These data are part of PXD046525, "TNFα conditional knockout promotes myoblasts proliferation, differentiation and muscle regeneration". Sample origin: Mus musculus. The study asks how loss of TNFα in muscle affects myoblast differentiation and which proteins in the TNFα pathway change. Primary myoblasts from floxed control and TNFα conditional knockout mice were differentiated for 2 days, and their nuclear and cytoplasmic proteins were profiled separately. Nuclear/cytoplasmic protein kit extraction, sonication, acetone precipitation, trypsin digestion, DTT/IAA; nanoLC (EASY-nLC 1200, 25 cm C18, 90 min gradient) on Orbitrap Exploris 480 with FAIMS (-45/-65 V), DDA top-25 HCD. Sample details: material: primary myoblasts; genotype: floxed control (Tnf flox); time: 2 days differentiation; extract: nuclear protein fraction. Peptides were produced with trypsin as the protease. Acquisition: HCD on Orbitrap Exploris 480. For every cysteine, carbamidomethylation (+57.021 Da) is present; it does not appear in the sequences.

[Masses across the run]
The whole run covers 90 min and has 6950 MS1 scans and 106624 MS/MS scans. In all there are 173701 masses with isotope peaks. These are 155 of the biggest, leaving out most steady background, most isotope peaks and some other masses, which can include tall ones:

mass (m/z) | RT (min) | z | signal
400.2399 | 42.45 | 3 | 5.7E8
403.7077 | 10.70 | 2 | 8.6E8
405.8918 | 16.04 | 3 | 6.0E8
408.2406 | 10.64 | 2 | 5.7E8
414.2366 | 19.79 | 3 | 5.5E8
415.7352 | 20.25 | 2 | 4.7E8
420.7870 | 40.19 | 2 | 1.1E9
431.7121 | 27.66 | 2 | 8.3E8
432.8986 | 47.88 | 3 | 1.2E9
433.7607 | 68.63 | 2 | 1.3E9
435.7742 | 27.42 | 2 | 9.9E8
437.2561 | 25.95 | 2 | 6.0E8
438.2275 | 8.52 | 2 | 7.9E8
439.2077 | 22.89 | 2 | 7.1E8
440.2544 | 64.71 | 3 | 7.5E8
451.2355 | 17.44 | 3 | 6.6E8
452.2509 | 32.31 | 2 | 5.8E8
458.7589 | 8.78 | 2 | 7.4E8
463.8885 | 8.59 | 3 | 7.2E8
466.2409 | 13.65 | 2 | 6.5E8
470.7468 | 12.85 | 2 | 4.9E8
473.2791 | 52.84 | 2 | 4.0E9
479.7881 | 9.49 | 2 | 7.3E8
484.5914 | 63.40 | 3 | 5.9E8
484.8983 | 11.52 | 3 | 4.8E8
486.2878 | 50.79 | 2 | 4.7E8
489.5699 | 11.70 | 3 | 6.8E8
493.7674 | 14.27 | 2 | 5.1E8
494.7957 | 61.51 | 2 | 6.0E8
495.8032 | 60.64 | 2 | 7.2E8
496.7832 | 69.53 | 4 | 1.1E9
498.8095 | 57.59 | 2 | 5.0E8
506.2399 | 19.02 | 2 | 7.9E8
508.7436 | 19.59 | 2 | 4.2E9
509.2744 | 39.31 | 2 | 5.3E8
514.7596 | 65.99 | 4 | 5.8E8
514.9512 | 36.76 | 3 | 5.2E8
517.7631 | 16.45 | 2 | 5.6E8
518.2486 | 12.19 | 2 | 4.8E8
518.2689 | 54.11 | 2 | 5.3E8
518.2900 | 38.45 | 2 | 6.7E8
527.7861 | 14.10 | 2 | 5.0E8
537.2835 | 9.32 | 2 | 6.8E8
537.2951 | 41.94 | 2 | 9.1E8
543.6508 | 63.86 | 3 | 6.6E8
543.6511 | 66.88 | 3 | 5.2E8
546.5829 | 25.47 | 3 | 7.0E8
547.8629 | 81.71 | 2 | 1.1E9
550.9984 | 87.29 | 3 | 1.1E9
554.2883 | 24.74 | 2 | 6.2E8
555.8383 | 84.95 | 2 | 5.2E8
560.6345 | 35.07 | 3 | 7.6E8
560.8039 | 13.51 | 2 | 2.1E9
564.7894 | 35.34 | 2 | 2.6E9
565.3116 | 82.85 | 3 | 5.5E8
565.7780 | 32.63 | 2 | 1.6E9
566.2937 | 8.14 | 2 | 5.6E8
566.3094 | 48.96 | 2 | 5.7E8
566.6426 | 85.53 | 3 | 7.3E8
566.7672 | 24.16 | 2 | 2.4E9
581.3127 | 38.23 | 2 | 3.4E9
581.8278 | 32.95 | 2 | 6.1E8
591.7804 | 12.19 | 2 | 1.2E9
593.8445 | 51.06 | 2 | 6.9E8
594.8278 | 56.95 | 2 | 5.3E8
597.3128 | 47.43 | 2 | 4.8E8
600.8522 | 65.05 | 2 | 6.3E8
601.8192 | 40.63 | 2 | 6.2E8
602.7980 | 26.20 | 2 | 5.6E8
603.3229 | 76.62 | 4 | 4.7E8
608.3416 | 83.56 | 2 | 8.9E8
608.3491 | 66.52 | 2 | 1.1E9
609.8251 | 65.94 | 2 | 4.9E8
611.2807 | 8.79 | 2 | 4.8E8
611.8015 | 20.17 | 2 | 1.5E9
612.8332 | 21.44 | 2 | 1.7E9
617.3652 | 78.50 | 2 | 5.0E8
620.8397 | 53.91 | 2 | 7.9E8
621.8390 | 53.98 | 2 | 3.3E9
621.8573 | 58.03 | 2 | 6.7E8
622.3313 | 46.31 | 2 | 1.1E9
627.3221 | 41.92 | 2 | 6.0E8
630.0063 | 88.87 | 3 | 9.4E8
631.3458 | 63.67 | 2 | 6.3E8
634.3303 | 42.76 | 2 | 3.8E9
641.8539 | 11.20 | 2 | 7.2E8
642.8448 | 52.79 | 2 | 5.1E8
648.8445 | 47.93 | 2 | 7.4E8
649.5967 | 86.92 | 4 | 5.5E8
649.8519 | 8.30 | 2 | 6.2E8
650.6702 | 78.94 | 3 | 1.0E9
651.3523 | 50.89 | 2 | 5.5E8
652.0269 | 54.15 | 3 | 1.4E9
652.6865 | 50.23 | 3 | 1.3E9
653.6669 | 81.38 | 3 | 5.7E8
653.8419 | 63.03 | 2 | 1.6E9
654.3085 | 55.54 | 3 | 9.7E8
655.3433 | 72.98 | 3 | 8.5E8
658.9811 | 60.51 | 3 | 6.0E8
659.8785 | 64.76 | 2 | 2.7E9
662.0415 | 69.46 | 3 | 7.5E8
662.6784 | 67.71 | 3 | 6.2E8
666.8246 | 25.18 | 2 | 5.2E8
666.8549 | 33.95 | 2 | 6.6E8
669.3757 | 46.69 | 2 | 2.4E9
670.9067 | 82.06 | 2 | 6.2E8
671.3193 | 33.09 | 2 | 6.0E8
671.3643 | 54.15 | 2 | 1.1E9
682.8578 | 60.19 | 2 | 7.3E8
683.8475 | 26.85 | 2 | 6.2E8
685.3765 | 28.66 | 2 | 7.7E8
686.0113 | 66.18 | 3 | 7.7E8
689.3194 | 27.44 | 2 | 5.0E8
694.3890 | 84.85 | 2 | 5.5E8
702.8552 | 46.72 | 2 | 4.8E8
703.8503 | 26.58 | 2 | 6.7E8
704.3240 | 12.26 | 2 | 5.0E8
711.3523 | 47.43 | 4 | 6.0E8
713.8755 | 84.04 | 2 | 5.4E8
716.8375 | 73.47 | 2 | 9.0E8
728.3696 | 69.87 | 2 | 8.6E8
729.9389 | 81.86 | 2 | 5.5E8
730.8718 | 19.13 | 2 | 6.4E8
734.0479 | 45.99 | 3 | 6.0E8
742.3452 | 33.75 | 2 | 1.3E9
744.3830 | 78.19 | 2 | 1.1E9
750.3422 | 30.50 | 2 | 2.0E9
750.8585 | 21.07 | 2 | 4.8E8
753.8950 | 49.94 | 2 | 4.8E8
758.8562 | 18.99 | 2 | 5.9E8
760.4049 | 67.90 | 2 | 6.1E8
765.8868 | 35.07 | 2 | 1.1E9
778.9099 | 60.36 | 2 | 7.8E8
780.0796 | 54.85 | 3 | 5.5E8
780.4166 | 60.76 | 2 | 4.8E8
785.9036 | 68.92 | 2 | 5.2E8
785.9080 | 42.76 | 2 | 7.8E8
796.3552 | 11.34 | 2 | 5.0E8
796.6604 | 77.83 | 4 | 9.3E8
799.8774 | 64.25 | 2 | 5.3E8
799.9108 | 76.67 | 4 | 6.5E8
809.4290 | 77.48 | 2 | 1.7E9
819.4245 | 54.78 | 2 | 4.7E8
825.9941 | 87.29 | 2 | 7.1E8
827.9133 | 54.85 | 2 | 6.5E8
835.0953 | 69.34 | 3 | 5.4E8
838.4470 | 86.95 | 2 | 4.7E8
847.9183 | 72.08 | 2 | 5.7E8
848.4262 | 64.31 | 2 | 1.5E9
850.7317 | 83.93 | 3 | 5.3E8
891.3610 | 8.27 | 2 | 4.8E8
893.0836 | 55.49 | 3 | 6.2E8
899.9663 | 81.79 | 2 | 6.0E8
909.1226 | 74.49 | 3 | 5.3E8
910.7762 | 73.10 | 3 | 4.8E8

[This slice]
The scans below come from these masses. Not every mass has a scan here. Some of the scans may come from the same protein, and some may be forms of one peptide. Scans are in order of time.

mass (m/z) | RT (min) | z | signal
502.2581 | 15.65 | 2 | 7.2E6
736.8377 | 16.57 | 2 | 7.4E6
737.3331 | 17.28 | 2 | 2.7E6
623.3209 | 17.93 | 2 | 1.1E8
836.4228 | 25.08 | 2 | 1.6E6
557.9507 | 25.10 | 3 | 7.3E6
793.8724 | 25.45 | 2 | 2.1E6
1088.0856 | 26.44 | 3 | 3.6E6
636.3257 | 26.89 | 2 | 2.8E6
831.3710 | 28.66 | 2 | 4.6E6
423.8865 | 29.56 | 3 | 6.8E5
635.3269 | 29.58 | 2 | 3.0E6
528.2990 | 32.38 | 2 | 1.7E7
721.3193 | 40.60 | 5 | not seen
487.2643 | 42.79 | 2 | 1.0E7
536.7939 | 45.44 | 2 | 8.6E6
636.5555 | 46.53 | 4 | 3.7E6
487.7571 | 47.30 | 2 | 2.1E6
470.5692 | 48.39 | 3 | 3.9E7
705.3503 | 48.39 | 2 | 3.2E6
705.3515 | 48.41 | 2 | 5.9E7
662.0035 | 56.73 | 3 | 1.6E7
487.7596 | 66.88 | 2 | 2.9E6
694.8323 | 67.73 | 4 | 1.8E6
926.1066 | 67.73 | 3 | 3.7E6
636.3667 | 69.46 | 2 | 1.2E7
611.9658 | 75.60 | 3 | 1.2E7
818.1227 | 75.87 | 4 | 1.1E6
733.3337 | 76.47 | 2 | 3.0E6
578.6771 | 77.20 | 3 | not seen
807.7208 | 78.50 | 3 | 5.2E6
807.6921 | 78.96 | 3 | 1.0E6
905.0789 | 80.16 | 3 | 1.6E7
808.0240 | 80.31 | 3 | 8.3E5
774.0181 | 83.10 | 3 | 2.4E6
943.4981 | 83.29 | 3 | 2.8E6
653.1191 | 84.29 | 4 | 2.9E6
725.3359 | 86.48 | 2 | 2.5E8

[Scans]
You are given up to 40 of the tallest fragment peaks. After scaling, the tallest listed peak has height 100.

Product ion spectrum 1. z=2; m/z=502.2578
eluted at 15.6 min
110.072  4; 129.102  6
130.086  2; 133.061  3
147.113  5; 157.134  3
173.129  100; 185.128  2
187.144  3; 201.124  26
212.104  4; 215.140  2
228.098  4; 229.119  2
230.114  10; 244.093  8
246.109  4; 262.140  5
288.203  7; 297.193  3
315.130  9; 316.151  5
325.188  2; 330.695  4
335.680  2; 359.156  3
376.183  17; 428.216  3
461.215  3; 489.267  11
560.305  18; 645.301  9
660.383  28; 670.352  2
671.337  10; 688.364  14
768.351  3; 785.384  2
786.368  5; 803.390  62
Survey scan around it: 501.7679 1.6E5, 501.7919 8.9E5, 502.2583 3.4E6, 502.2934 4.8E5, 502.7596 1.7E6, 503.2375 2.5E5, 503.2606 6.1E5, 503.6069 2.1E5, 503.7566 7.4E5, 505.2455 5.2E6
Marked peaks:
147.113: y1
262.140: y2
376.183: y3
489.267: y4
560.305: y5
688.364: y6
803.390: y7
201.124: b2
316.151: b3
129.102: y1-H2O
130.086: y1-NH3
359.156: y3-NH3
670.352: y6-H2O
671.337: y6-NH3
335.680: y6-H2O^2
785.384: y7-H2O
786.368: y7-NH3
173.129: a2
157.134: internal-AI-CO
185.128: internal-AI
229.119: internal-LD
244.093: internal-DQ
315.130: internal-DQA
428.216: internal-LDQA
Ranking: {"SLDQAINDK": "99%"}
Protein: Structural maintenance of chromosomes protein 3 (Smc3, Q9CW03)

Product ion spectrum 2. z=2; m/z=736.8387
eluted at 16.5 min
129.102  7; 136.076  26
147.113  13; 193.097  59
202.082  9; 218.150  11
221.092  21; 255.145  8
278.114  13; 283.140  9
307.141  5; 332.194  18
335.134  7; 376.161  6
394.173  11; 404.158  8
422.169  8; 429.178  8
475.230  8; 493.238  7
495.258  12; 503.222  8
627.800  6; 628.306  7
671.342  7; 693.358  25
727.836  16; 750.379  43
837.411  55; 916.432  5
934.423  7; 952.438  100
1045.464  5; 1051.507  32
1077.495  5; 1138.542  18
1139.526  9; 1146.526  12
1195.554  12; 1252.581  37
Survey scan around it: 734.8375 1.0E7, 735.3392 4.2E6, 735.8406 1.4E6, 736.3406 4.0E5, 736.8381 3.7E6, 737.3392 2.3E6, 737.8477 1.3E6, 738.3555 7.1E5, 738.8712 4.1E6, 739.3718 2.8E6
Marked peaks:
147.113: y1
218.150: y2
332.194: y3
495.258: y4
693.358: y6
750.379: y7
837.411: y8
952.438: y9
1051.507: y10
1138.542: y11
1195.554: y12
1252.581: y13
221.092: b2
278.114: b3
335.134: b4
422.169: b5
129.102: y1-H2O
934.423: y9-H2O
404.158: b5-H2O
503.222: b6-H2O
193.097: a2
307.141: a4
394.173: a5
727.836: p-H2O^2
202.082: internal-GGS
136.076: immonium Y
Ranking: {"GYGGSVDSGPTYNAK": "99%"}
Protein: Disintegrin and metalloproteinase domain-containing protein 9 (Adam9, Q61072)

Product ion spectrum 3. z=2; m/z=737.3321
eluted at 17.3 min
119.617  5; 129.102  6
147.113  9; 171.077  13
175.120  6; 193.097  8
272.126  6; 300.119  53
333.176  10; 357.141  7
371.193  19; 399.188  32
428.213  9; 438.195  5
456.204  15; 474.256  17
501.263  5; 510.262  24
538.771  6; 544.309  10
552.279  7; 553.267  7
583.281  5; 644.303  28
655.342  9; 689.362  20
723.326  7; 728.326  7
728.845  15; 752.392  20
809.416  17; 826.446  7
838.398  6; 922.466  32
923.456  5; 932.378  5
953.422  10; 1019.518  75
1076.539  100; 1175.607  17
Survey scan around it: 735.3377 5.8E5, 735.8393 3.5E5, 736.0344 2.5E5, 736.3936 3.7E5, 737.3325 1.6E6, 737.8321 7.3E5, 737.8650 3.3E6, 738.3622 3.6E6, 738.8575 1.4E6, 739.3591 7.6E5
Against scan 2, this peptide measures about 0.99 Da heavier. Recurring here: that scan's y1. Moved by the same mass: scan 2's y3 to 333.176, y8 to 838.398, y9 to 953.422.
Marked peaks:
147.113: y1
333.176: y3
838.398: y8
953.422: y9
129.102: y1-H2O
193.097: a2
728.326: p-H2O^2
Ranking: {"GYGGSVDSGPTYN(deam)AK": "65%"}
Protein: Disintegrin and metalloproteinase domain-containing protein 9 (Adam9, Q61072), if the peptide is right

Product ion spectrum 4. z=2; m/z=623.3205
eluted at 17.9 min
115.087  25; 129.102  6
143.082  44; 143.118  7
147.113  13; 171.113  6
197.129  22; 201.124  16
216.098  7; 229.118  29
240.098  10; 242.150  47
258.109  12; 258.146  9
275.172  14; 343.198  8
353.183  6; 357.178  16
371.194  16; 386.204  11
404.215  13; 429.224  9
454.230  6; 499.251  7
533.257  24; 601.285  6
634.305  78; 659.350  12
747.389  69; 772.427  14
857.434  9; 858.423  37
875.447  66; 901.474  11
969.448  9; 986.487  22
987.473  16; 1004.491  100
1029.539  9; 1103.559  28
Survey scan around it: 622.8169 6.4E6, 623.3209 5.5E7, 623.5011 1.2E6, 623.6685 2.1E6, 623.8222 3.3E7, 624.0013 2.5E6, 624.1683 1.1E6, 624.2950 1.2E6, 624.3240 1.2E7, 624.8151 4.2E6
Marked peaks:
147.113: y1
275.172: y2
404.215: y3
533.257: y4
634.305: y5
747.389: y6
875.447: y7
1004.491: y8
1103.559: y9
143.082: b2
242.150: b3
371.194: b4
499.251: b5
129.102: y1-H2O
258.146: y2-NH3
386.204: y3-H2O
857.434: y7-H2O
858.423: y7-NH3
429.224: y7-H2O^2
986.487: y8-H2O
987.473: y8-NH3
353.183: b4-H2O
115.087: a2
343.198: a4
143.118: internal-AV-CO
171.113: internal-AV
201.124: internal-VE-CO
229.118: internal-VE
240.098: internal-EQ-H2O
258.109: internal-EQ
357.178: internal-VEQ
Ranking: {"AAVEQLTEEQK": "99%"}
Protein: Troponin C, slow skeletal and cardiac muscles (Tnnc1, P19123)

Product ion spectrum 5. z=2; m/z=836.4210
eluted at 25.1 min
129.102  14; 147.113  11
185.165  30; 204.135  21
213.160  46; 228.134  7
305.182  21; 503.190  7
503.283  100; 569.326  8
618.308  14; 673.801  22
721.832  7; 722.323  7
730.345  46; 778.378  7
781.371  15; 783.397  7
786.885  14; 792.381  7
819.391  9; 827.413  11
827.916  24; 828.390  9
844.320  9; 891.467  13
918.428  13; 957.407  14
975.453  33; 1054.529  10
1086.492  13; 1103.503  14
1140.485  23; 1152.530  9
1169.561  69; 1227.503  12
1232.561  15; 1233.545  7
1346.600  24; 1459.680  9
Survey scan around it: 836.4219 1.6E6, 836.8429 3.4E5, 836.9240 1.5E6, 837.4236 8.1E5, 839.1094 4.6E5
Marked peaks:
147.113: y1
204.135: y2
305.182: y3
503.283: y5
618.308: y6
781.371: y7
918.428: y8
975.453: y9
1103.503: y10
1232.561: y11
1346.600: y12
673.801: y12^2
1459.680: y13
730.345: y13^2
786.885: y14^2
213.160: b2
569.326: b5
891.467: b8
1054.529: b9
1169.561: b10
129.102: y1-H2O
1086.492: y10-NH3
721.832: y13-NH3^2
778.378: y14-NH3^2
1152.530: b10-NH3
185.165: a2
827.413: p-H2O^2
827.916: p-NH3^2
228.134: internal-LN
Ranking: {"VLLNEQGHYDPTTGK": "99%"}
Protein: Complement C1q tumor necrosis factor-related protein 5 (C1qtnf5, Q8K479)

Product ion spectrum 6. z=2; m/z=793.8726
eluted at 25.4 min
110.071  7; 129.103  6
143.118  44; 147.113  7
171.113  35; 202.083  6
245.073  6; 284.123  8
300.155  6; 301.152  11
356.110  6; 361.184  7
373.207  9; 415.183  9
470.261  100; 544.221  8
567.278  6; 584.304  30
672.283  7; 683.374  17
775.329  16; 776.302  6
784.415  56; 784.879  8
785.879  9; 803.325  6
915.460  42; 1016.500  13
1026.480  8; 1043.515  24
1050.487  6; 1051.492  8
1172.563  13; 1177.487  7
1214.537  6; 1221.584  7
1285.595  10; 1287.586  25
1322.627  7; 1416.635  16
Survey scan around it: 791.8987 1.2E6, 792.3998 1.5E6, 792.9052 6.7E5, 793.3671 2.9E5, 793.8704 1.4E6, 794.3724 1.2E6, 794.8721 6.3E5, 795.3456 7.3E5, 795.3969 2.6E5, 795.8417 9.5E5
Marked peaks:
147.113: y1
373.207: y3
470.261: y4
584.304: y5
683.374: y6
784.415: y7
915.460: y8
1043.515: y9
1172.563: y10
1287.586: y11
1416.635: y12
171.113: b2
300.155: b3
415.183: b4
544.221: b5
672.283: b6
803.325: b7
1214.537: b11
129.103: y1-H2O
567.278: y5-NH3
143.118: a2
775.329: a7
Ranking: {"AVEDEQMTVNPPEK": "99%"}
Protein: Nestin (Nes, Q6P5H2)

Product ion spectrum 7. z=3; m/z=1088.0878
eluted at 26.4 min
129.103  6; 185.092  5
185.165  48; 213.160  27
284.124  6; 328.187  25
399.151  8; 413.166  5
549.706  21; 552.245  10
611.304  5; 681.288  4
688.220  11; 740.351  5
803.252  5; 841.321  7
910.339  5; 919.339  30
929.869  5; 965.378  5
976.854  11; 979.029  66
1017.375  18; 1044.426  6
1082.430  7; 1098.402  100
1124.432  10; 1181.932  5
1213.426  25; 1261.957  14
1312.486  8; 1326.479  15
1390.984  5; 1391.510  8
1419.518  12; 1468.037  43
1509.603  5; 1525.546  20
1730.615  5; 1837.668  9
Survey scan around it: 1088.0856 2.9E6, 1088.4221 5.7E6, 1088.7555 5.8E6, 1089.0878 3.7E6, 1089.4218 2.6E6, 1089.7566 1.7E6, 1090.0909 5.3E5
Marked peaks:
552.245: y5
681.288: y6
841.321: y7
1098.402: y9
549.706: y9^2
1213.426: y10
1312.486: y11
1730.615: y14
929.869: y15^2
965.378: y16^2
1124.432: y19^2
1181.932: y20^2
1261.957: y21^2
1326.479: y22^2
1419.518: y24^2
1468.037: y25^2
979.029: y25^3
1525.546: y26^2
1017.375: y26^3
213.160: b2
328.187: b3
611.304: b6
740.351: b7
129.103: y1-H2O
185.165: a2
284.124: internal-PGE
399.151: internal-DPGE
413.166: internal-PGEE
Ranking: {"LVDPGEECDCGTAKECEVDPCCEGSTCK": "99%"}
Protein: Disintegrin and metalloproteinase domain-containing protein 9 (Adam9, Q61072)

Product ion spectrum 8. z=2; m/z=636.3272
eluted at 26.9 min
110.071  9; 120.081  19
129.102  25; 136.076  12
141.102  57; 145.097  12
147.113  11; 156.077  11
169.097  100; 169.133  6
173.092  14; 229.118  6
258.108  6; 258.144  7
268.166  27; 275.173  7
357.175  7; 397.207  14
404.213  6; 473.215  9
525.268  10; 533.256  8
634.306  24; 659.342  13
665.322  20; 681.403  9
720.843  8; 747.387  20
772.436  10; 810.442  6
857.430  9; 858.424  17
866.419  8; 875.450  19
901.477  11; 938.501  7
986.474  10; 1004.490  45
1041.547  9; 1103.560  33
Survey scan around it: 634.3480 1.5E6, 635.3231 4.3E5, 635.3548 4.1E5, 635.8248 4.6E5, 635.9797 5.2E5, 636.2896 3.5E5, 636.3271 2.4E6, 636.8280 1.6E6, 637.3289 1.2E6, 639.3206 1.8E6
Compared with scan 4, this peptide measures about 26.01 Da heavier. Recurring here: scan 4's y2, y3, y4, y5, y6, y7, y8 and y9. Moved by the same mass: that scan's b2 to 169.097, b3 to 268.166, b4 to 397.207, b5 to 525.268.
Marked peaks:
147.113: y1
275.173: y2
404.213: y3
533.256: y4
634.306: y5
747.387: y6
875.450: y7
1004.490: y8
1103.560: y9
169.097: b2
268.166: b3
397.207: b4
525.268: b5
129.102: y1-H2O
258.144: y2-NH3
857.430: y7-H2O
858.424: y7-NH3
986.474: y8-H2O
141.102: a2
229.118: internal-VE
258.108: internal-EQ
357.175: internal-VEQ
Ranking: {"(+26)-AAVEQLTEEQK": "90%"}
Protein: Troponin C, slow skeletal and cardiac muscles (Tnnc1, P19123)

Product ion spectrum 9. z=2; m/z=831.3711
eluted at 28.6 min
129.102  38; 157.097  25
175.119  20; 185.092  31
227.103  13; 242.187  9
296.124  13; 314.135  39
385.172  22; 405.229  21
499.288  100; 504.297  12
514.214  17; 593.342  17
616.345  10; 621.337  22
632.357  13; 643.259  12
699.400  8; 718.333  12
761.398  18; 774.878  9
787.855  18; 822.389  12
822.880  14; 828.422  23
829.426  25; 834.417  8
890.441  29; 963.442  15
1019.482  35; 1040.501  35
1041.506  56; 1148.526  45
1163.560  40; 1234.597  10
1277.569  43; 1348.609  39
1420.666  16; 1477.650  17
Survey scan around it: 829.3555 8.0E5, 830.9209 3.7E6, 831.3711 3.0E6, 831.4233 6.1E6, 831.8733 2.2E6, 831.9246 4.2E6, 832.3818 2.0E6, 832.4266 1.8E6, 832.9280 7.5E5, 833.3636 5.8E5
Marked peaks:
175.119: y1
405.229: y3
504.297: y4
632.357: y5
761.398: y6
890.441: y7
1019.482: y8
1148.526: y9
1277.569: y10
1348.609: y11
1477.650: y12
787.855: y13^2
185.092: b2
314.135: b3
385.172: b4
514.214: b5
643.259: b6
296.124: b3-H2O
157.097: a2
227.103: internal-PE
Ranking: {"SPEAEEEEEQVMVR": "99%"}
Protein: Nestin (Nes, Q6P5H2)
Further peaks fit a co-eluting peptide: LKGEATVSFDDPPSAK [z=2] - b2 242.187, b5 499.288, b7 699.400, y9 963.442, b11 1163.560, y12 1234.597, y14 1420.666

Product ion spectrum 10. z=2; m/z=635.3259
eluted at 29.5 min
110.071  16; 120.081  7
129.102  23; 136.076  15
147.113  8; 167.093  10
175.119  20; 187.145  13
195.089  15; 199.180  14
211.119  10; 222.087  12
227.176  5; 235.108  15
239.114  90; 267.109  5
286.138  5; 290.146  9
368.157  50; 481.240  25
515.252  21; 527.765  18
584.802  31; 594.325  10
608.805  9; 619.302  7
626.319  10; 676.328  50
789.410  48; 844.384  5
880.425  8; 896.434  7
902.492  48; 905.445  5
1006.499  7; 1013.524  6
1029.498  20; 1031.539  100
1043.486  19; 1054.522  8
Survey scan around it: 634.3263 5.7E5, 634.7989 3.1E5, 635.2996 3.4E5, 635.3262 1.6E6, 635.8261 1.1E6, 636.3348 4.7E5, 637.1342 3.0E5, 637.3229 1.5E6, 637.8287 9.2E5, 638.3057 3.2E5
Marked peaks:
175.119: y1
290.146: y2
619.302: y5
676.328: y6
789.410: y7
902.492: y8
1031.539: y9
584.802: y10^2
239.114: b2
368.157: b3
481.240: b4
594.325: b5
1013.524: y9-H2O
211.119: a2
626.319: p-H2O^2
199.180: internal-IL-CO
227.176: internal-IL
267.109: internal-HE
110.071: immonium H
Ranking: {"THEILGSLEDR": "99%"}
Protein: Nestin (Nes, Q6P5H2)

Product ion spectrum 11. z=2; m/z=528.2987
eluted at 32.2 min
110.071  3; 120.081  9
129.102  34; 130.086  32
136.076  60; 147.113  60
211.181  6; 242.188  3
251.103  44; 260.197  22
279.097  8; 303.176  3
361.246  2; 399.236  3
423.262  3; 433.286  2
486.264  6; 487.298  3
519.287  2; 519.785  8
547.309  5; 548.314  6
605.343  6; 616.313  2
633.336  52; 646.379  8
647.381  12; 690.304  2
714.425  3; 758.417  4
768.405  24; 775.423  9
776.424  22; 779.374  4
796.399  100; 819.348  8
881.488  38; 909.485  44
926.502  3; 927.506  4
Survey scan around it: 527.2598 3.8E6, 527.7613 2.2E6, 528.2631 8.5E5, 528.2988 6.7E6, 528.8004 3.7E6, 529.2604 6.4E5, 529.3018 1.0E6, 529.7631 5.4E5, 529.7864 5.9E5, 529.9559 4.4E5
Marked peaks:
147.113: y1
260.197: y2
423.262: y3
399.236: b3
486.264: b4
633.336: b5
796.399: b6
909.485: b7
129.102: y1-H2O
130.086: y1-NH3
242.188: y2-H2O
616.313: b5-NH3
779.374: b6-NH3
605.343: a5
768.405: a6
881.488: a7
519.785: p-NH3^2
120.081: immonium F
136.076: immonium Y
Ranking: {"RLESFYIK": "99%"}
Protein: Beta-hexosaminidase subunit beta (Hexb, P20060)
Further peaks fit a co-eluting peptide: DYEVDATLK [z=2] - b2 279.097, y3 361.246, y5 547.309, y6 646.379, y7 775.423

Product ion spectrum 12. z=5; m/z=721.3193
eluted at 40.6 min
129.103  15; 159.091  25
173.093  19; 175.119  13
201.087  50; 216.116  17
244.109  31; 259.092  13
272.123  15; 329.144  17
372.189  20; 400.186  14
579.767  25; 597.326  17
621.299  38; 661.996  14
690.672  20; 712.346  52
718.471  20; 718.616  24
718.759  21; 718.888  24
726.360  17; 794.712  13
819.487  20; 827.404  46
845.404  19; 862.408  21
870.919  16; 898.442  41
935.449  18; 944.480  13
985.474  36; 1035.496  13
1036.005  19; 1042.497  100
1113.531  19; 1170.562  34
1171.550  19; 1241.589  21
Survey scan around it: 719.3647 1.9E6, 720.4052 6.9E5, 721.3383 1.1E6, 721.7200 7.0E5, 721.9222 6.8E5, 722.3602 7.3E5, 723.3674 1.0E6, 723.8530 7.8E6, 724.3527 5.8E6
Marked peaks:
819.487: y7
870.919: y16^2
935.449: y17^2
1035.496: y19^2
690.672: y19^3
862.408: y24^3
244.109: b2
129.103: y1-H2O
216.116: a2
159.091: immonium W
1036.005: y19^2+i
Ranking: {"GWEESGEGWGEEEASLETSDHEGSHAPQPRPPK": "60%"}
Protein: Nestin (Nes, Q6P5H2), if the peptide is right

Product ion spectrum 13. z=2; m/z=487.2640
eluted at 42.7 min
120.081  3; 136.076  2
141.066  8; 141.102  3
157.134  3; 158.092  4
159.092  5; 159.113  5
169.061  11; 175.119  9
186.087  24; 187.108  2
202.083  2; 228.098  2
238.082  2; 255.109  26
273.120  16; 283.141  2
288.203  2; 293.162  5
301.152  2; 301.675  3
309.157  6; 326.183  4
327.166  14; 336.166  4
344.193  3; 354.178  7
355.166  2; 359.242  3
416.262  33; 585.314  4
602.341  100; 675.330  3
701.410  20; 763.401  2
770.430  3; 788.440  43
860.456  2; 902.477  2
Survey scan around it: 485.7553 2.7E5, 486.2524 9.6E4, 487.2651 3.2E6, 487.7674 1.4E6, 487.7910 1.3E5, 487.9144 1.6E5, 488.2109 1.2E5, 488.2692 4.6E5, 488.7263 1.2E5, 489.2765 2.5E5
Marked peaks:
175.119: y1
288.203: y2
359.242: y3
416.262: y4
602.341: y5
301.675: y5^2
701.410: y6
788.440: y7
902.477: y8
186.087: b2
273.120: b3
585.314: y5-NH3
293.162: y5-NH3^2
770.430: y7-H2O
169.061: b2-NH3
255.109: b3-H2O
354.178: b4-H2O
158.092: a2
159.113: internal-SV-CO
187.108: internal-SV
202.083: internal-NS
283.141: internal-NSV-H2O
301.152: internal-NSV
159.092: immonium W
Ranking: {"ANSVWGALR": "99%"}
Protein: Beta-hexosaminidase subunit beta (Hexb, P20060)

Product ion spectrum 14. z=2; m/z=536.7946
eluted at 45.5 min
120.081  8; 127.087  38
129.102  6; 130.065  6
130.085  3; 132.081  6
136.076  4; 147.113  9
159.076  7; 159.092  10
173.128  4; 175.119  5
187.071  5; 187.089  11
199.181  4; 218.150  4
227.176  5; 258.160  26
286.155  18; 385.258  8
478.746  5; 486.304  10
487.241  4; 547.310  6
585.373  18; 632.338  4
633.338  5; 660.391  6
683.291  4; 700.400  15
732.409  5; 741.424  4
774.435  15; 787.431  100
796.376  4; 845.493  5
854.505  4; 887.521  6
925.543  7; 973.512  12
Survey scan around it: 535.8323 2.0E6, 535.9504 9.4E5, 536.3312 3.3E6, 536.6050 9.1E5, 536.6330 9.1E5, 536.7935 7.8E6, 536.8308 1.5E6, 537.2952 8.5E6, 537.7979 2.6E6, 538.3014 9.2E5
Marked peaks:
175.119: y1
385.258: y3
486.304: y4
585.373: y5
700.400: y6
787.431: y7
973.512: y8
286.155: b2
478.746: y8-NH3^2
258.160: a2
159.092: immonium W
Ranking: {"VWSDVTPLR": "99%"}
Protein: 72 kDa type IV collagenase (Mmp2, P33434) (or a close relative)
Further peaks fit a co-eluting peptide: DALNIETAVK [z=2] - y1 147.113, b2 187.071, y5 547.310, y6 660.391, y7 774.435, y8 887.521

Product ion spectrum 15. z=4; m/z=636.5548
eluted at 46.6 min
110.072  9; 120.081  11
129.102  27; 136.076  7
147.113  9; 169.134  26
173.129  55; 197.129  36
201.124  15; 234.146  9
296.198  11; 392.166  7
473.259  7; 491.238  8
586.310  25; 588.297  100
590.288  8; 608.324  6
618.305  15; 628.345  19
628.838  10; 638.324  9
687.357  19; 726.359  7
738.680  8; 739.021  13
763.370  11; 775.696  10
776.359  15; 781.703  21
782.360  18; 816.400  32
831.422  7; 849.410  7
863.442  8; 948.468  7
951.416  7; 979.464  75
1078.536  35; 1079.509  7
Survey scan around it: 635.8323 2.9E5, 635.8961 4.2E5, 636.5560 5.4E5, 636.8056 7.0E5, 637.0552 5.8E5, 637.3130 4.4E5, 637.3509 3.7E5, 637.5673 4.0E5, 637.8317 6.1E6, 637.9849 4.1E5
Marked peaks:
147.113: y1
234.146: y2
951.416: y8
1079.509: y9
726.359: y13^2
831.422: y15^2
738.680: y20^3
781.703: y21^3
201.124: b2
129.102: y1-H2O
948.468: y17-H2O^2
173.129: a2
110.072: immonium H
Ranking: {"SLEGENHDPLSSVVKEEQMAESK": "90%"}
Protein: Nestin (Nes, Q6P5H2)

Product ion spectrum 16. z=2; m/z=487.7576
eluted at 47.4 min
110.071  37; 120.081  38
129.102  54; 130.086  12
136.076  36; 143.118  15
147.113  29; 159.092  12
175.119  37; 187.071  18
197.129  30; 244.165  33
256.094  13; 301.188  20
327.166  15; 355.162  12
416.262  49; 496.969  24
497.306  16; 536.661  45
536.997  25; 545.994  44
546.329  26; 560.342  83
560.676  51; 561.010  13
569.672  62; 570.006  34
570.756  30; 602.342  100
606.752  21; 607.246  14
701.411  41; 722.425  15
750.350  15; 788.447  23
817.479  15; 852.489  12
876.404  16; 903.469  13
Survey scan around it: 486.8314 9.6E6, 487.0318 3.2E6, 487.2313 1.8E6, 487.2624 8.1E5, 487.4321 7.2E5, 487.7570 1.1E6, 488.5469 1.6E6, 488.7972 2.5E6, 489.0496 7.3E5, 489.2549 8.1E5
Against scan 13, the neutral mass is about 0.99 Da heavier. Shared peaks include that scan's y1, y4, y5, y6 and y7. Moved by the same mass: scan 13's b2 to 187.071, y8 to 903.469.
Marked peaks:
175.119: y1
416.262: y4
602.342: y5
701.411: y6
788.447: y7
903.469: y8
187.071: b2
256.094: b3-H2O
355.162: b4-H2O
159.092: immonium W
Ranking: {"AN(deam)SVWGALR": "99%"}
Protein: Beta-hexosaminidase subunit beta (Hexb, P20060)

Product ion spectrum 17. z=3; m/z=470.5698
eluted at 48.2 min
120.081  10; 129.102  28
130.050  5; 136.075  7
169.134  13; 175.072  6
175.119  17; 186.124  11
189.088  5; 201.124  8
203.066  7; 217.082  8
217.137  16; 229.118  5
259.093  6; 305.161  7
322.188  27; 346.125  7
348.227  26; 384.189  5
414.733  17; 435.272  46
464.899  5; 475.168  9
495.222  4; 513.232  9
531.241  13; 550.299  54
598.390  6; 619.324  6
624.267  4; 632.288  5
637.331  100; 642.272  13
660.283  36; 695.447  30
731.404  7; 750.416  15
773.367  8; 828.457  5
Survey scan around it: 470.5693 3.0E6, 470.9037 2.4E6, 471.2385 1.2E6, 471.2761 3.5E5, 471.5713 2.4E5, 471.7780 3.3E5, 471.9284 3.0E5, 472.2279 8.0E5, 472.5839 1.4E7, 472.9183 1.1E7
Marked peaks:
175.119: y1
322.188: y2
435.272: y3
550.299: y4
637.331: y5
750.416: y6
186.124: b2
531.241: b5
660.283: b6
773.367: b7
305.161: y2-NH3
619.324: y5-H2O
384.189: b4-H2O
513.232: b5-H2O
642.272: b6-H2O
632.288: a6
175.072: internal-SD-CO
189.088: internal-SE-CO
201.124: internal-LS
203.066: internal-SD
217.082: internal-SE
229.118: internal-DL
259.093: internal-EE
346.125: internal-SEE
475.168: internal-SEEE
120.081: immonium F
Ranking: {"GKSEEELSDLFR": "99%"}
Protein: Troponin C, slow skeletal and cardiac muscles (Tnnc1, P19123)

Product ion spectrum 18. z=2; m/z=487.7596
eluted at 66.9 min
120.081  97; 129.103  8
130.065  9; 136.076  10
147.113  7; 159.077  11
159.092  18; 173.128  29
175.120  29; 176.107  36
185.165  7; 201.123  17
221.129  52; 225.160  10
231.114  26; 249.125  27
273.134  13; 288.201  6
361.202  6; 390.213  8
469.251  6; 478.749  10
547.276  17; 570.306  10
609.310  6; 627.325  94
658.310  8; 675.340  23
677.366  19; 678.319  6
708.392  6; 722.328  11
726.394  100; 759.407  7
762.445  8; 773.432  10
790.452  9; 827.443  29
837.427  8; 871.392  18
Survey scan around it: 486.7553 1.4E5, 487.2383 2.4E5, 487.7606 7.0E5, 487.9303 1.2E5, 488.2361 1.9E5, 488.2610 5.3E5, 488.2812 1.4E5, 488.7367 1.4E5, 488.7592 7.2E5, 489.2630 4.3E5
Marked peaks:
175.120: y1
469.251: y3
570.306: y4
627.325: y5
726.394: y6
827.443: y7
249.125: b2
609.310: y5-H2O
708.392: y6-H2O
231.114: b2-H2O
221.129: a2
478.749: p-H2O^2
159.077: internal-GT
173.128: internal-TV-CO
201.123: internal-TV
120.081: immonium F
Ranking: {"FTVGTFFR": "99%"}
Protein: Sphingosine kinase 1 (Sphk1, Q8CI15)

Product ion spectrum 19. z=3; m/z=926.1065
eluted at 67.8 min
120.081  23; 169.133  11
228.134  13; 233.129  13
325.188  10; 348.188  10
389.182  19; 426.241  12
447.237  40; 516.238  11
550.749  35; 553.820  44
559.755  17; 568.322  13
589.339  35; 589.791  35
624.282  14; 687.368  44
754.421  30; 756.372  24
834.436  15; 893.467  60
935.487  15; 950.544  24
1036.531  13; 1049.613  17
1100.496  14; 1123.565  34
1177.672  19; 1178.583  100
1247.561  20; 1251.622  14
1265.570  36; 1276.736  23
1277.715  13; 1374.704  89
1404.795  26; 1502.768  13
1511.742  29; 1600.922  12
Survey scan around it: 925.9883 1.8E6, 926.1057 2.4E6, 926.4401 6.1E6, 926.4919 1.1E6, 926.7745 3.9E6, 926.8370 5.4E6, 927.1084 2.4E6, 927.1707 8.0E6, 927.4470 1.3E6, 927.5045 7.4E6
Marked peaks:
348.188: y3
687.368: y6
834.436: y7
935.487: y8
1036.531: y9
1123.565: y10
1251.622: y11
1511.742: y13
756.372: y13^2
516.238: b8^2
559.755: b9^2
1265.570: b10
1100.496: b9-H2O
550.749: b9-H2O^2
1247.561: b10-H2O
624.282: b10-H2O^2
389.182: internal-PYQ
120.081: immonium F
Ranking: {"HWHIVDDQSFPYQSTTFPELSNK": "90%"}
Protein: Beta-hexosaminidase subunit beta (Hexb, P20060)

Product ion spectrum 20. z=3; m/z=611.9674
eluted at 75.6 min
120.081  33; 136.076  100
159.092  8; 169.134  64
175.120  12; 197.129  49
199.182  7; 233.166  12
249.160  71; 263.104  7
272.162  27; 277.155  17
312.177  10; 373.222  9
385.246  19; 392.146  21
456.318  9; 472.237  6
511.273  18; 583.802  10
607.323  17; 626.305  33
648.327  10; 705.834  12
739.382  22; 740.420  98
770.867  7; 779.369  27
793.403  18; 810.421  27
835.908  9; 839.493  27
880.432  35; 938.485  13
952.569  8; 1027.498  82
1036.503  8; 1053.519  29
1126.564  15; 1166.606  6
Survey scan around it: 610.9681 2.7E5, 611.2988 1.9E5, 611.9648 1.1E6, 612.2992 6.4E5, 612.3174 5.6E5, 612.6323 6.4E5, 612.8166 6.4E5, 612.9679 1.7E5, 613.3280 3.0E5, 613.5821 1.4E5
Marked peaks:
175.120: y1
312.177: y2
511.273: y4
626.305: y5
739.382: y6
810.421: y7
938.485: y8
1053.519: y9
1166.606: y10
583.802: y10^2
648.327: y11^2
705.834: y12^2
779.369: y13^2
835.908: y14^2
277.155: b2
793.403: y7-NH3
770.867: y13-NH3^2
249.160: a2
263.104: internal-FD
392.146: internal-FDE
120.081: immonium F
136.076: immonium Y
Ranking: {"YLFDEIDQALDAQHR": "99%"}
Protein: Structural maintenance of chromosomes protein 3 (Smc3, Q9CW03)

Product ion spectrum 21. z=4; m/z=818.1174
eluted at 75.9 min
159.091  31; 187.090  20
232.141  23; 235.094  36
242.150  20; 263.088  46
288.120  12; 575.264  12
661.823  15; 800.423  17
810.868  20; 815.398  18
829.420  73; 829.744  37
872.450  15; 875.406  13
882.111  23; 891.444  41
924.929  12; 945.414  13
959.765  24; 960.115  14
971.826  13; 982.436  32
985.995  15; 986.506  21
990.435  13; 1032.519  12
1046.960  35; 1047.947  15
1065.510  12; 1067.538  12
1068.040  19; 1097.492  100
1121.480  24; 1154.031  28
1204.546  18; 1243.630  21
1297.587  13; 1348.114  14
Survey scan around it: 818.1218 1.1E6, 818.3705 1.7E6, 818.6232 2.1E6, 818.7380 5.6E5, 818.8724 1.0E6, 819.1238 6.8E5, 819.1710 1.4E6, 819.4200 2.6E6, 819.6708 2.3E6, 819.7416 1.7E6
Marked peaks:
232.141: y2
875.406: y8
990.435: y9
810.868: y14^2
924.929: y16^2
982.436: y17^2
1046.960: y18^2
1097.492: y19^2
1154.031: y20^2
1204.546: y21^2
1297.587: y23^2
263.088: b2
575.264: b5
1348.114: b24^2
945.414: b9-H2O
235.094: a2
242.150: internal-LQ
288.120: internal-TGE
Ranking: {"MMLQATGETITEDDIEELMKDGDKNNDGR": "90%"}
Protein: Troponin C, slow skeletal and cardiac muscles (Tnnc1, P19123)

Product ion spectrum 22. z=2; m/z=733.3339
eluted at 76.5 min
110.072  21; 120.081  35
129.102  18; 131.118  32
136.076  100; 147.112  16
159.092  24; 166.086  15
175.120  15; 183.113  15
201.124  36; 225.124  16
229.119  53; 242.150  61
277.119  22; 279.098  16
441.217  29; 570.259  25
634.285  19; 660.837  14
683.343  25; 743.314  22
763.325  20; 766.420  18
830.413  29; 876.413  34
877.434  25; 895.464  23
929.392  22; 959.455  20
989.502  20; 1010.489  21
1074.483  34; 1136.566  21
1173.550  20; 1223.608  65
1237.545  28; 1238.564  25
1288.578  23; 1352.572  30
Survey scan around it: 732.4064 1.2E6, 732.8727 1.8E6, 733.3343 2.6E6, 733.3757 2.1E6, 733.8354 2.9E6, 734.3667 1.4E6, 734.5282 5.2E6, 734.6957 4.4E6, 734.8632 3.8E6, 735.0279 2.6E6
Marked peaks:
147.112: y1
441.217: y3
570.259: y4
683.343: y5
830.413: y6
959.455: y7
1074.483: y8
1237.545: y9
1352.572: y10
229.119: b2
129.102: y1-H2O
277.119: y2-NH3
1010.489: y8-CH4SO
1173.550: y9-CH4SO
1288.578: y10-CH4SO
201.124: a2
279.098: internal-DY
120.081: immonium F
136.076: immonium Y
Ranking: {"IDYDEFLEFM(ox)K": "99%"}
Protein: Troponin C, slow skeletal and cardiac muscles (Tnnc1, P19123)
Further peaks fit a co-eluting peptide: IQSFILEWDEGK [z=2] - b2 242.150, y5 634.285, y6 763.325, y7 876.413, y9 1136.566

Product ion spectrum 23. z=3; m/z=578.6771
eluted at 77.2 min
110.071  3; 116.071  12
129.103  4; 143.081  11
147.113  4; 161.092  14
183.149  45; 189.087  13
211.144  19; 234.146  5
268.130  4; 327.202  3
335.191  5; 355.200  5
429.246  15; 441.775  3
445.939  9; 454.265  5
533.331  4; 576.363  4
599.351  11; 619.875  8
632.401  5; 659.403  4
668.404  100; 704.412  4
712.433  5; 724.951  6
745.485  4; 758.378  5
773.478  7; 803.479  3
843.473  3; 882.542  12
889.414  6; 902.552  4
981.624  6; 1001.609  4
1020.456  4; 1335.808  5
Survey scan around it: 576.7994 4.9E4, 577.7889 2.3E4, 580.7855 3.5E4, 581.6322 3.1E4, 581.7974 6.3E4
Marked peaks:
147.113: y1
234.146: y2
335.191: y3
533.331: y5
632.401: y6
745.485: y7
882.542: y8
441.775: y8^2
981.624: y9
576.363: y11^2
619.875: y12^2
1335.808: y13
668.404: y13^2
724.951: y14^2
773.478: y15^2
189.087: b2
129.103: y1-H2O
659.403: y13-H2O^2
268.130: b3-H2O
161.092: a2
183.149: internal-PL-CO
211.144: internal-PL
355.200: internal-LPSG
454.265: internal-PSGLV
110.071: immonium H
Ranking: {"STPLPSGLVHLVVVTSK": "99%"}
Protein: Uncharacterized protein KIAA2013 (Kiaa2013, Q91X21)

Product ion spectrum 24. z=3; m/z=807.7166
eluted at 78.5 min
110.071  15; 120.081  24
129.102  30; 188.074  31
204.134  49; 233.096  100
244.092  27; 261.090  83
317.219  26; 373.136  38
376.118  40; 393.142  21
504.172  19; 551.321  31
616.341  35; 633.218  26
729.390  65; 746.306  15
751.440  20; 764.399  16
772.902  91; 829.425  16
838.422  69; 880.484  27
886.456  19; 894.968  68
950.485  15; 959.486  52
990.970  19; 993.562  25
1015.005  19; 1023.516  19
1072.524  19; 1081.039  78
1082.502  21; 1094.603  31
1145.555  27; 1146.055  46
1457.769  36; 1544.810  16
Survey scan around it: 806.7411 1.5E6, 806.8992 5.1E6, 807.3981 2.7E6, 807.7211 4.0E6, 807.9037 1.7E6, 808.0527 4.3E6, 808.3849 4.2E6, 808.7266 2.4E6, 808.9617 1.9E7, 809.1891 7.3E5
Marked peaks:
204.134: y2
317.219: y3
551.321: y5
751.440: y7
880.484: y8
993.562: y9
1094.603: y10
616.341: y11^2
1457.769: y13
729.390: y13^2
1544.810: y14
772.902: y14^2
838.422: y15^2
894.968: y16^2
959.486: y17^2
1023.516: y18^2
1081.039: y19^2
1145.555: y20^2
261.090: b2
376.118: b3
504.172: b4
633.218: b5
746.306: b6
129.102: y1-H2O
764.399: y14-NH3^2
829.425: y15-H2O^2
886.456: y16-NH3^2
950.485: y17-H2O^2
1015.005: y18-NH3^2
1072.524: y19-NH3^2
233.096: a2
244.092: internal-DQ
373.136: internal-EDQ
110.071: immonium H
120.081: immonium F
1146.055: y20^2+i
Ranking: {"MEDQELMSPEHTLETVSFLGK": "99%"}
Protein: Nestin (Nes, Q6P5H2)

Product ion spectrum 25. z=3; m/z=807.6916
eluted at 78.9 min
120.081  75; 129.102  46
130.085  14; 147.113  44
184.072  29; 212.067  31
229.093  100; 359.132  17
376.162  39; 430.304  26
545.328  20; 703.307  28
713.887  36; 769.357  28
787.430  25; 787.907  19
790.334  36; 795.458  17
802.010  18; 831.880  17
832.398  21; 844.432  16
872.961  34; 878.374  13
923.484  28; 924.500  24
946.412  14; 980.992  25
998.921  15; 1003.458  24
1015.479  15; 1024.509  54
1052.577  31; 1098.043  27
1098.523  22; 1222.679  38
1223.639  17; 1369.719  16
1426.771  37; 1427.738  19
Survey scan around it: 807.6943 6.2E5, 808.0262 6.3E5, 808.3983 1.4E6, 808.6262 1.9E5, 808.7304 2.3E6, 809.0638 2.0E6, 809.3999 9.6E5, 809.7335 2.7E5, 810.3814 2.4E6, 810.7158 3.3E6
Marked peaks:
147.113: y1
831.880: y13^2
946.412: y15^2
1003.458: y16^2
998.921: b17^2
129.102: y1-H2O
130.085: y1-NH3
802.010: p-NH3^3
120.081: immonium F
Ranking: {"DGDKNNDGRIDYDEFLEFMK": "90%"}
Protein: Troponin C, slow skeletal and cardiac muscles (Tnnc1, P19123)

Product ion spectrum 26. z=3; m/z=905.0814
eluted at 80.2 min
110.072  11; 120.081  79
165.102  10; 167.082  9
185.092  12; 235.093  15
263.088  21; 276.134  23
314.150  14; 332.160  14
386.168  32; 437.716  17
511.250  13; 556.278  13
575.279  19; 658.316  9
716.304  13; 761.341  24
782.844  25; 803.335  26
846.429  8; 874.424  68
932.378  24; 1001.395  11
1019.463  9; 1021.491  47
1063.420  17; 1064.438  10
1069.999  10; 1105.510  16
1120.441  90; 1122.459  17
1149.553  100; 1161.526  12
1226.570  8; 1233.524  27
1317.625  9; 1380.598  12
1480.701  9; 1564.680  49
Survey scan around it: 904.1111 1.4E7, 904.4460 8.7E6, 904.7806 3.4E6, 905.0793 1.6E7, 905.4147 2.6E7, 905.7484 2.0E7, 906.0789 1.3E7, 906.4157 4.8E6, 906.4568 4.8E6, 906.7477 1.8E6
Marked peaks:
1019.463: y18^2
1069.999: y19^2
1105.510: y20^2
263.088: b2
575.279: b5
1226.570: b22^2
658.316: b6-H2O
716.304: b7-NH3
235.093: a2
Ranking: {"MMLQATGETITEDDIEELMKDGDK": "60%"}
Protein: Troponin C, slow skeletal and cardiac muscles (Tnnc1, P19123), if the peptide is right

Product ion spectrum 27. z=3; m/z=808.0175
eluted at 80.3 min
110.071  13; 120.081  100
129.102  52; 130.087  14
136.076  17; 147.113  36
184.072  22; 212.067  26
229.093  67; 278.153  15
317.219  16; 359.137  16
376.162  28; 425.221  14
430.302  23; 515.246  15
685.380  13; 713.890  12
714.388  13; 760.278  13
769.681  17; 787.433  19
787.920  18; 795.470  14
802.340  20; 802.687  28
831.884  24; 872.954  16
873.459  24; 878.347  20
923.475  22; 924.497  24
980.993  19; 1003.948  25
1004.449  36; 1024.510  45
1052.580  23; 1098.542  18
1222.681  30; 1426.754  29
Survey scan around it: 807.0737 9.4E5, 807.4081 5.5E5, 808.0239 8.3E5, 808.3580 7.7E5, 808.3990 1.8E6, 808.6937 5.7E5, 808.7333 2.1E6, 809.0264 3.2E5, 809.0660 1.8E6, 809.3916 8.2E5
Marked peaks:
147.113: y1
278.153: y2
425.221: y3
831.884: y13^2
1003.948: y16^2
769.681: y19^3
760.278: b7
878.347: b15^2
129.102: y1-H2O
130.087: y1-NH3
802.340: p-NH3^3
120.081: immonium F
136.076: immonium Y
1004.449: y16^2+i
Ranking: {"DGDKN(deam)NDGRIDYDEFLEFMK": "40%", "DGDKNN(deam)DGRIDYDEFLEFMK": "40%"}
These differ only in where the modification sits.
Protein: Troponin C, slow skeletal and cardiac muscles (Tnnc1, P19123), if the peptide is right

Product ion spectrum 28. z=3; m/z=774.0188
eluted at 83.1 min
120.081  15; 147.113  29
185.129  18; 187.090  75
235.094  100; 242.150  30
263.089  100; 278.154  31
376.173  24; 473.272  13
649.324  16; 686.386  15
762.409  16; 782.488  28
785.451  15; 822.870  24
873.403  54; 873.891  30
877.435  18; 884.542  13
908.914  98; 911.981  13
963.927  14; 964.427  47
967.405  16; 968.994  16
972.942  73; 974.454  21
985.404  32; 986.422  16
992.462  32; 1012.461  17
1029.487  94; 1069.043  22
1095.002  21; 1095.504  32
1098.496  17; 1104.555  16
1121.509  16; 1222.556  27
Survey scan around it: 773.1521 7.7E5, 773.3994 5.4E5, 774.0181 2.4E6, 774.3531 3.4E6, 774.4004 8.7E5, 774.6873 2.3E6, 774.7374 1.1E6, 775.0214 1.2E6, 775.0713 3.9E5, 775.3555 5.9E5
Marked peaks:
147.113: y1
278.154: y2
649.324: y5
762.409: y6
877.435: y7
992.462: y8
1121.509: y9
1222.556: y10
822.870: y14^2
908.914: y16^2
972.942: y17^2
1029.487: y18^2
1095.002: y19^2
263.089: b2
376.173: b3
985.404: b9
1098.496: b10
974.454: y8-H2O
964.427: y17-NH3^2
967.405: b9-H2O
235.094: a2
242.150: internal-LQ
1095.504: y19^2+i
Ranking: {"MMLQATGETITEDDIEELMK with a sodium ion in place of a proton (+21.982 Da) (unlocalised)": "90%"}
Protein: Troponin C, slow skeletal and cardiac muscles (Tnnc1, P19123)

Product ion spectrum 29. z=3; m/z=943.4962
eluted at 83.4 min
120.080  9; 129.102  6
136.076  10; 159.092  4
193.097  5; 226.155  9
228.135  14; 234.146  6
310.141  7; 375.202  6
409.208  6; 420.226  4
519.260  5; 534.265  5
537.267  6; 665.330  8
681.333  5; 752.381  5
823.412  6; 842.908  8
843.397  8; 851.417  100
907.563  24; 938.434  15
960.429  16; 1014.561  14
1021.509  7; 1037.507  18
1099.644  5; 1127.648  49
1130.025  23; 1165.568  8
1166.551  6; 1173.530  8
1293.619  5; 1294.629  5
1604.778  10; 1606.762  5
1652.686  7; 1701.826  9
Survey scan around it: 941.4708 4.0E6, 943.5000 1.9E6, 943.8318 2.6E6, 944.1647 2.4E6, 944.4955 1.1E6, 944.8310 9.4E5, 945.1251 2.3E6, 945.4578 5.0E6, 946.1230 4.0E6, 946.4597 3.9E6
Marked peaks:
234.146: y2
420.226: y3
534.265: y4
681.333: y5
752.381: y6
823.412: y7
938.434: y8
1037.507: y9
519.260: y9^2
1165.568: y10
1293.619: y11
1604.778: y14
1701.826: y15
851.417: y15^2
1014.561: b10
1127.648: b11
129.102: y1-H2O
842.908: y15-NH3^2
193.097: a2
226.155: internal-PK
228.135: internal-VQ
310.141: internal-PPD
409.208: internal-PPDV
537.267: internal-PPDVQ
665.330: internal-PPDVQQ
120.080: immonium F
136.076: immonium Y
159.092: immonium W
1294.629: y11+i
Ranking: {"GYPKPLTSLGLPPDVQQVDAAFNWSK": "99%"}
Protein: 72 kDa type IV collagenase (Mmp2, P33434)

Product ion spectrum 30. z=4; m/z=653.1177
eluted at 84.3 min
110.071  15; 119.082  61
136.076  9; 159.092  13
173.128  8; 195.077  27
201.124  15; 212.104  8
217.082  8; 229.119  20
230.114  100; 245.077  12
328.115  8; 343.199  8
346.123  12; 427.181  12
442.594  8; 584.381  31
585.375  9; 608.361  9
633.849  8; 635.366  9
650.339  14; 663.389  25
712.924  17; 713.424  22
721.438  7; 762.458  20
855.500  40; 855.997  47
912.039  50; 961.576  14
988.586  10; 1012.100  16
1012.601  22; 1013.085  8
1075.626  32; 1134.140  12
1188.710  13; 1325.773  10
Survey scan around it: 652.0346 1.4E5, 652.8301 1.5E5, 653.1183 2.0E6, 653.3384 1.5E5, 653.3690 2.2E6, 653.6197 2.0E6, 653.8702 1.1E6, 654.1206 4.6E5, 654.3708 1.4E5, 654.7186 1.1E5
Marked peaks:
584.381: y5
721.438: y6
1075.626: y10
1188.710: y11
1325.773: y12
663.389: y12^2
442.594: y12^3
712.924: y13^2
762.458: y14^2
855.500: y15^2
912.039: y16^2
608.361: y16^3
961.576: y17^2
1012.100: y18^2
1134.140: y20^2
230.114: b2
343.199: b3
212.104: b2-H2O
173.128: internal-TV-CO
201.124: internal-TV
217.082: internal-DE-CO
229.119: internal-LD
245.077: internal-DE
328.115: internal-DET-H2O
346.123: internal-DET
110.071: immonium H
159.092: immonium W
713.424: y13^2+i
855.997: y15^2+i
1012.601: y18^2+i
Ranking: {"TQLDETVLWVVHISGPIHPQVLK": "99%"}
Protein: Uncharacterized protein KIAA2013 (Kiaa2013, Q91X21)

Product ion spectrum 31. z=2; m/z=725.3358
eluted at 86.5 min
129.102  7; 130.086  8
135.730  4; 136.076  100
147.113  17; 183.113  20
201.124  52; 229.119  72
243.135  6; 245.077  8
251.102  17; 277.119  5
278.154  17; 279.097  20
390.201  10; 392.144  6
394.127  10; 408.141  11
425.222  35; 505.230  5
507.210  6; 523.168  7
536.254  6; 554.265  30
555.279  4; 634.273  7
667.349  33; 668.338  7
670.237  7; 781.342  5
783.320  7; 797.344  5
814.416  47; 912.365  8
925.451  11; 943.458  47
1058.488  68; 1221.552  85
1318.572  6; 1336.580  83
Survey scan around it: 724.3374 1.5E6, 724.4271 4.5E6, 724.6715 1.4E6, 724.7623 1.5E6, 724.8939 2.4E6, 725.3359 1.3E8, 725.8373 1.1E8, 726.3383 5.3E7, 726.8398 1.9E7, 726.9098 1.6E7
Relative to scan 22, the neutral mass is about 16.00 Da lighter. Shared peaks include scan 22's b2 and y1. Shifted by that mass: that scan's y3 to 425.222, y4 to 554.265, y5 to 667.349, y6 to 814.416, y7 to 943.458.
Marked peaks:
147.113: y1
278.154: y2
425.222: y3
554.265: y4
667.349: y5
814.416: y6
943.458: y7
1058.488: y8
1221.552: y9
1336.580: y10
229.119: b2
507.210: b4
783.320: b6
129.102: y1-H2O
130.086: y1-NH3
536.254: y4-H2O
925.451: y7-H2O
1318.572: y10-H2O
201.124: a2
243.135: internal-LE
245.077: internal-DE
251.102: internal-DY-CO
277.119: internal-EF
279.097: internal-DY
390.201: internal-EFL
392.144: internal-DEF
394.127: internal-DYD
408.141: internal-YDE
505.230: internal-DEFL
523.168: internal-DYDE
136.076: immonium Y
Ranking: {"IDYDEFLEFMK": "99%"}
Protein: Troponin C, slow skeletal and cardiac muscles (Tnnc1, P19123)

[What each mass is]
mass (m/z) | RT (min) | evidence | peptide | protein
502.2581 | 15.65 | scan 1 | SLDQAINDK | Smc3
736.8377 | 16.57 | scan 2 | GYGGSVDSGPTYNAK | Adam9
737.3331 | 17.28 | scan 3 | GYGGSVDSGPTYN(deam)AK (uncertain) | Adam9, if the peptide is right
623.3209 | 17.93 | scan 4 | AAVEQLTEEQK | Tnnc1
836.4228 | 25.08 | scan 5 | VLLNEQGHYDPTTGK | C1qtnf5
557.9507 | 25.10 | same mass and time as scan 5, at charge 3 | VLLNEQGHYDPTTGK | C1qtnf5
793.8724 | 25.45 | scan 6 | AVEDEQMTVNPPEK | Nes
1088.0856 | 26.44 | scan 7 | LVDPGEECDCGTAKECEVDPCCEGSTCK | Adam9
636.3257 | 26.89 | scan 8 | (+26)-AAVEQLTEEQK | Tnnc1
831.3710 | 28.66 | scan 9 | SPEAEEEEEQVMVR | Nes
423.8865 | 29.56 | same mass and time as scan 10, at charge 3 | THEILGSLEDR | Nes
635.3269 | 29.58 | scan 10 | THEILGSLEDR | Nes
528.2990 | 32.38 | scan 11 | RLESFYIK | Hexb
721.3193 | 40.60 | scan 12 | GWEESGEGWGEEEASLETSDHEGSHAPQPRPPK (uncertain) | Nes, if the peptide is right
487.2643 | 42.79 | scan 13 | ANSVWGALR | Hexb
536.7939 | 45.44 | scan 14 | VWSDVTPLR | Mmp2 (or a close relative)
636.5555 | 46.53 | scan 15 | SLEGENHDPLSSVVKEEQMAESK | Nes
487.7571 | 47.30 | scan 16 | AN(deam)SVWGALR | Hexb
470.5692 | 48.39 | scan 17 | GKSEEELSDLFR | Tnnc1
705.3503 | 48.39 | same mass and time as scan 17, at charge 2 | GKSEEELSDLFR | Tnnc1
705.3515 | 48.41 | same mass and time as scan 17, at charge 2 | GKSEEELSDLFR | Tnnc1
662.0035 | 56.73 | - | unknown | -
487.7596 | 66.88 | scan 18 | FTVGTFFR | Sphk1
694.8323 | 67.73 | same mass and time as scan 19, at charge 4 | HWHIVDDQSFPYQSTTFPELSNK | Hexb
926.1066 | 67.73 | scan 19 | HWHIVDDQSFPYQSTTFPELSNK | Hexb
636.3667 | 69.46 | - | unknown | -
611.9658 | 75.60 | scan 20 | YLFDEIDQALDAQHR | Smc3
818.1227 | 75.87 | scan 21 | MMLQATGETITEDDIEELMKDGDKNNDGR | Tnnc1
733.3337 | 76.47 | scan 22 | IDYDEFLEFM(ox)K | Tnnc1
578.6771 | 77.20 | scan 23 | STPLPSGLVHLVVVTSK | Kiaa2013
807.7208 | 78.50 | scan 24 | MEDQELMSPEHTLETVSFLGK | Nes
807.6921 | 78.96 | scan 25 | DGDKNNDGRIDYDEFLEFMK | Tnnc1
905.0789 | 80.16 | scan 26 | MMLQATGETITEDDIEELMKDGDK (uncertain) | Tnnc1, if the peptide is right
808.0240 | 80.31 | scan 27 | DGDKN(deam)NDGRIDYDEFLEFMK (only a guess) | Tnnc1, if the peptide is right
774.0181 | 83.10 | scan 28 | MMLQATGETITEDDIEELMK with a sodium ion in place of a proton (+21.982 Da) (unlocalised) | Tnnc1
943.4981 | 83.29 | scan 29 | GYPKPLTSLGLPPDVQQVDAAFNWSK | Mmp2
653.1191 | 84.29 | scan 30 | TQLDETVLWVVHISGPIHPQVLK | Kiaa2013
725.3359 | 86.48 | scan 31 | IDYDEFLEFMK | Tnnc1

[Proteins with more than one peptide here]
- Scans 1 and 20: 2 peptides of Structural maintenance of chromosomes protein 3 (Smc3, Q9CW03). These scans cover residues 401-409 and 1140-1154 of its 1217 residues.
- Scans 2 and 7: 2 peptides of Disintegrin and metalloproteinase domain-containing protein 9 (Adam9, Q61072). These scans cover residues 421-448 and 677-691 of its 845 residues. Scan 3 may belong here too.
- Scans 4, 8, 17, 21, 22, 25, 28 and 31: 6 peptides of Troponin C, slow skeletal and cardiac muscles (Tnnc1, P19123). These scans cover residues 7-17, 91-102 and 119-158 of its 161 residues. Scans 26 and 27 may belong here too.
- Scans 6, 9, 10, 15 and 24: 5 peptides of Nestin (Nes, Q6P5H2). These scans cover residues 616-636, 913-923, 963-999 and 1053-1066 of its 1864 residues. Scan 12 may belong here too.
- Scans 11, 13, 16 and 19: 3 peptides of Beta-hexosaminidase subunit beta (Hexb, P20060). These scans cover residues 141-149, 214-236 and 361-368 of its 536 residues.
- Scans 14 and 29: 2 peptides of 72 kDa type IV collagenase (Mmp2, P33434). These scans cover residues 150-158 and 553-578 of its 662 residues. 1 of the peptides could also come from a close relative.
- Scans 23 and 30: 2 peptides of Uncharacterized protein KIAA2013 (Kiaa2013, Q91X21). These scans cover residues 251-267 and 279-301 of its 634 residues.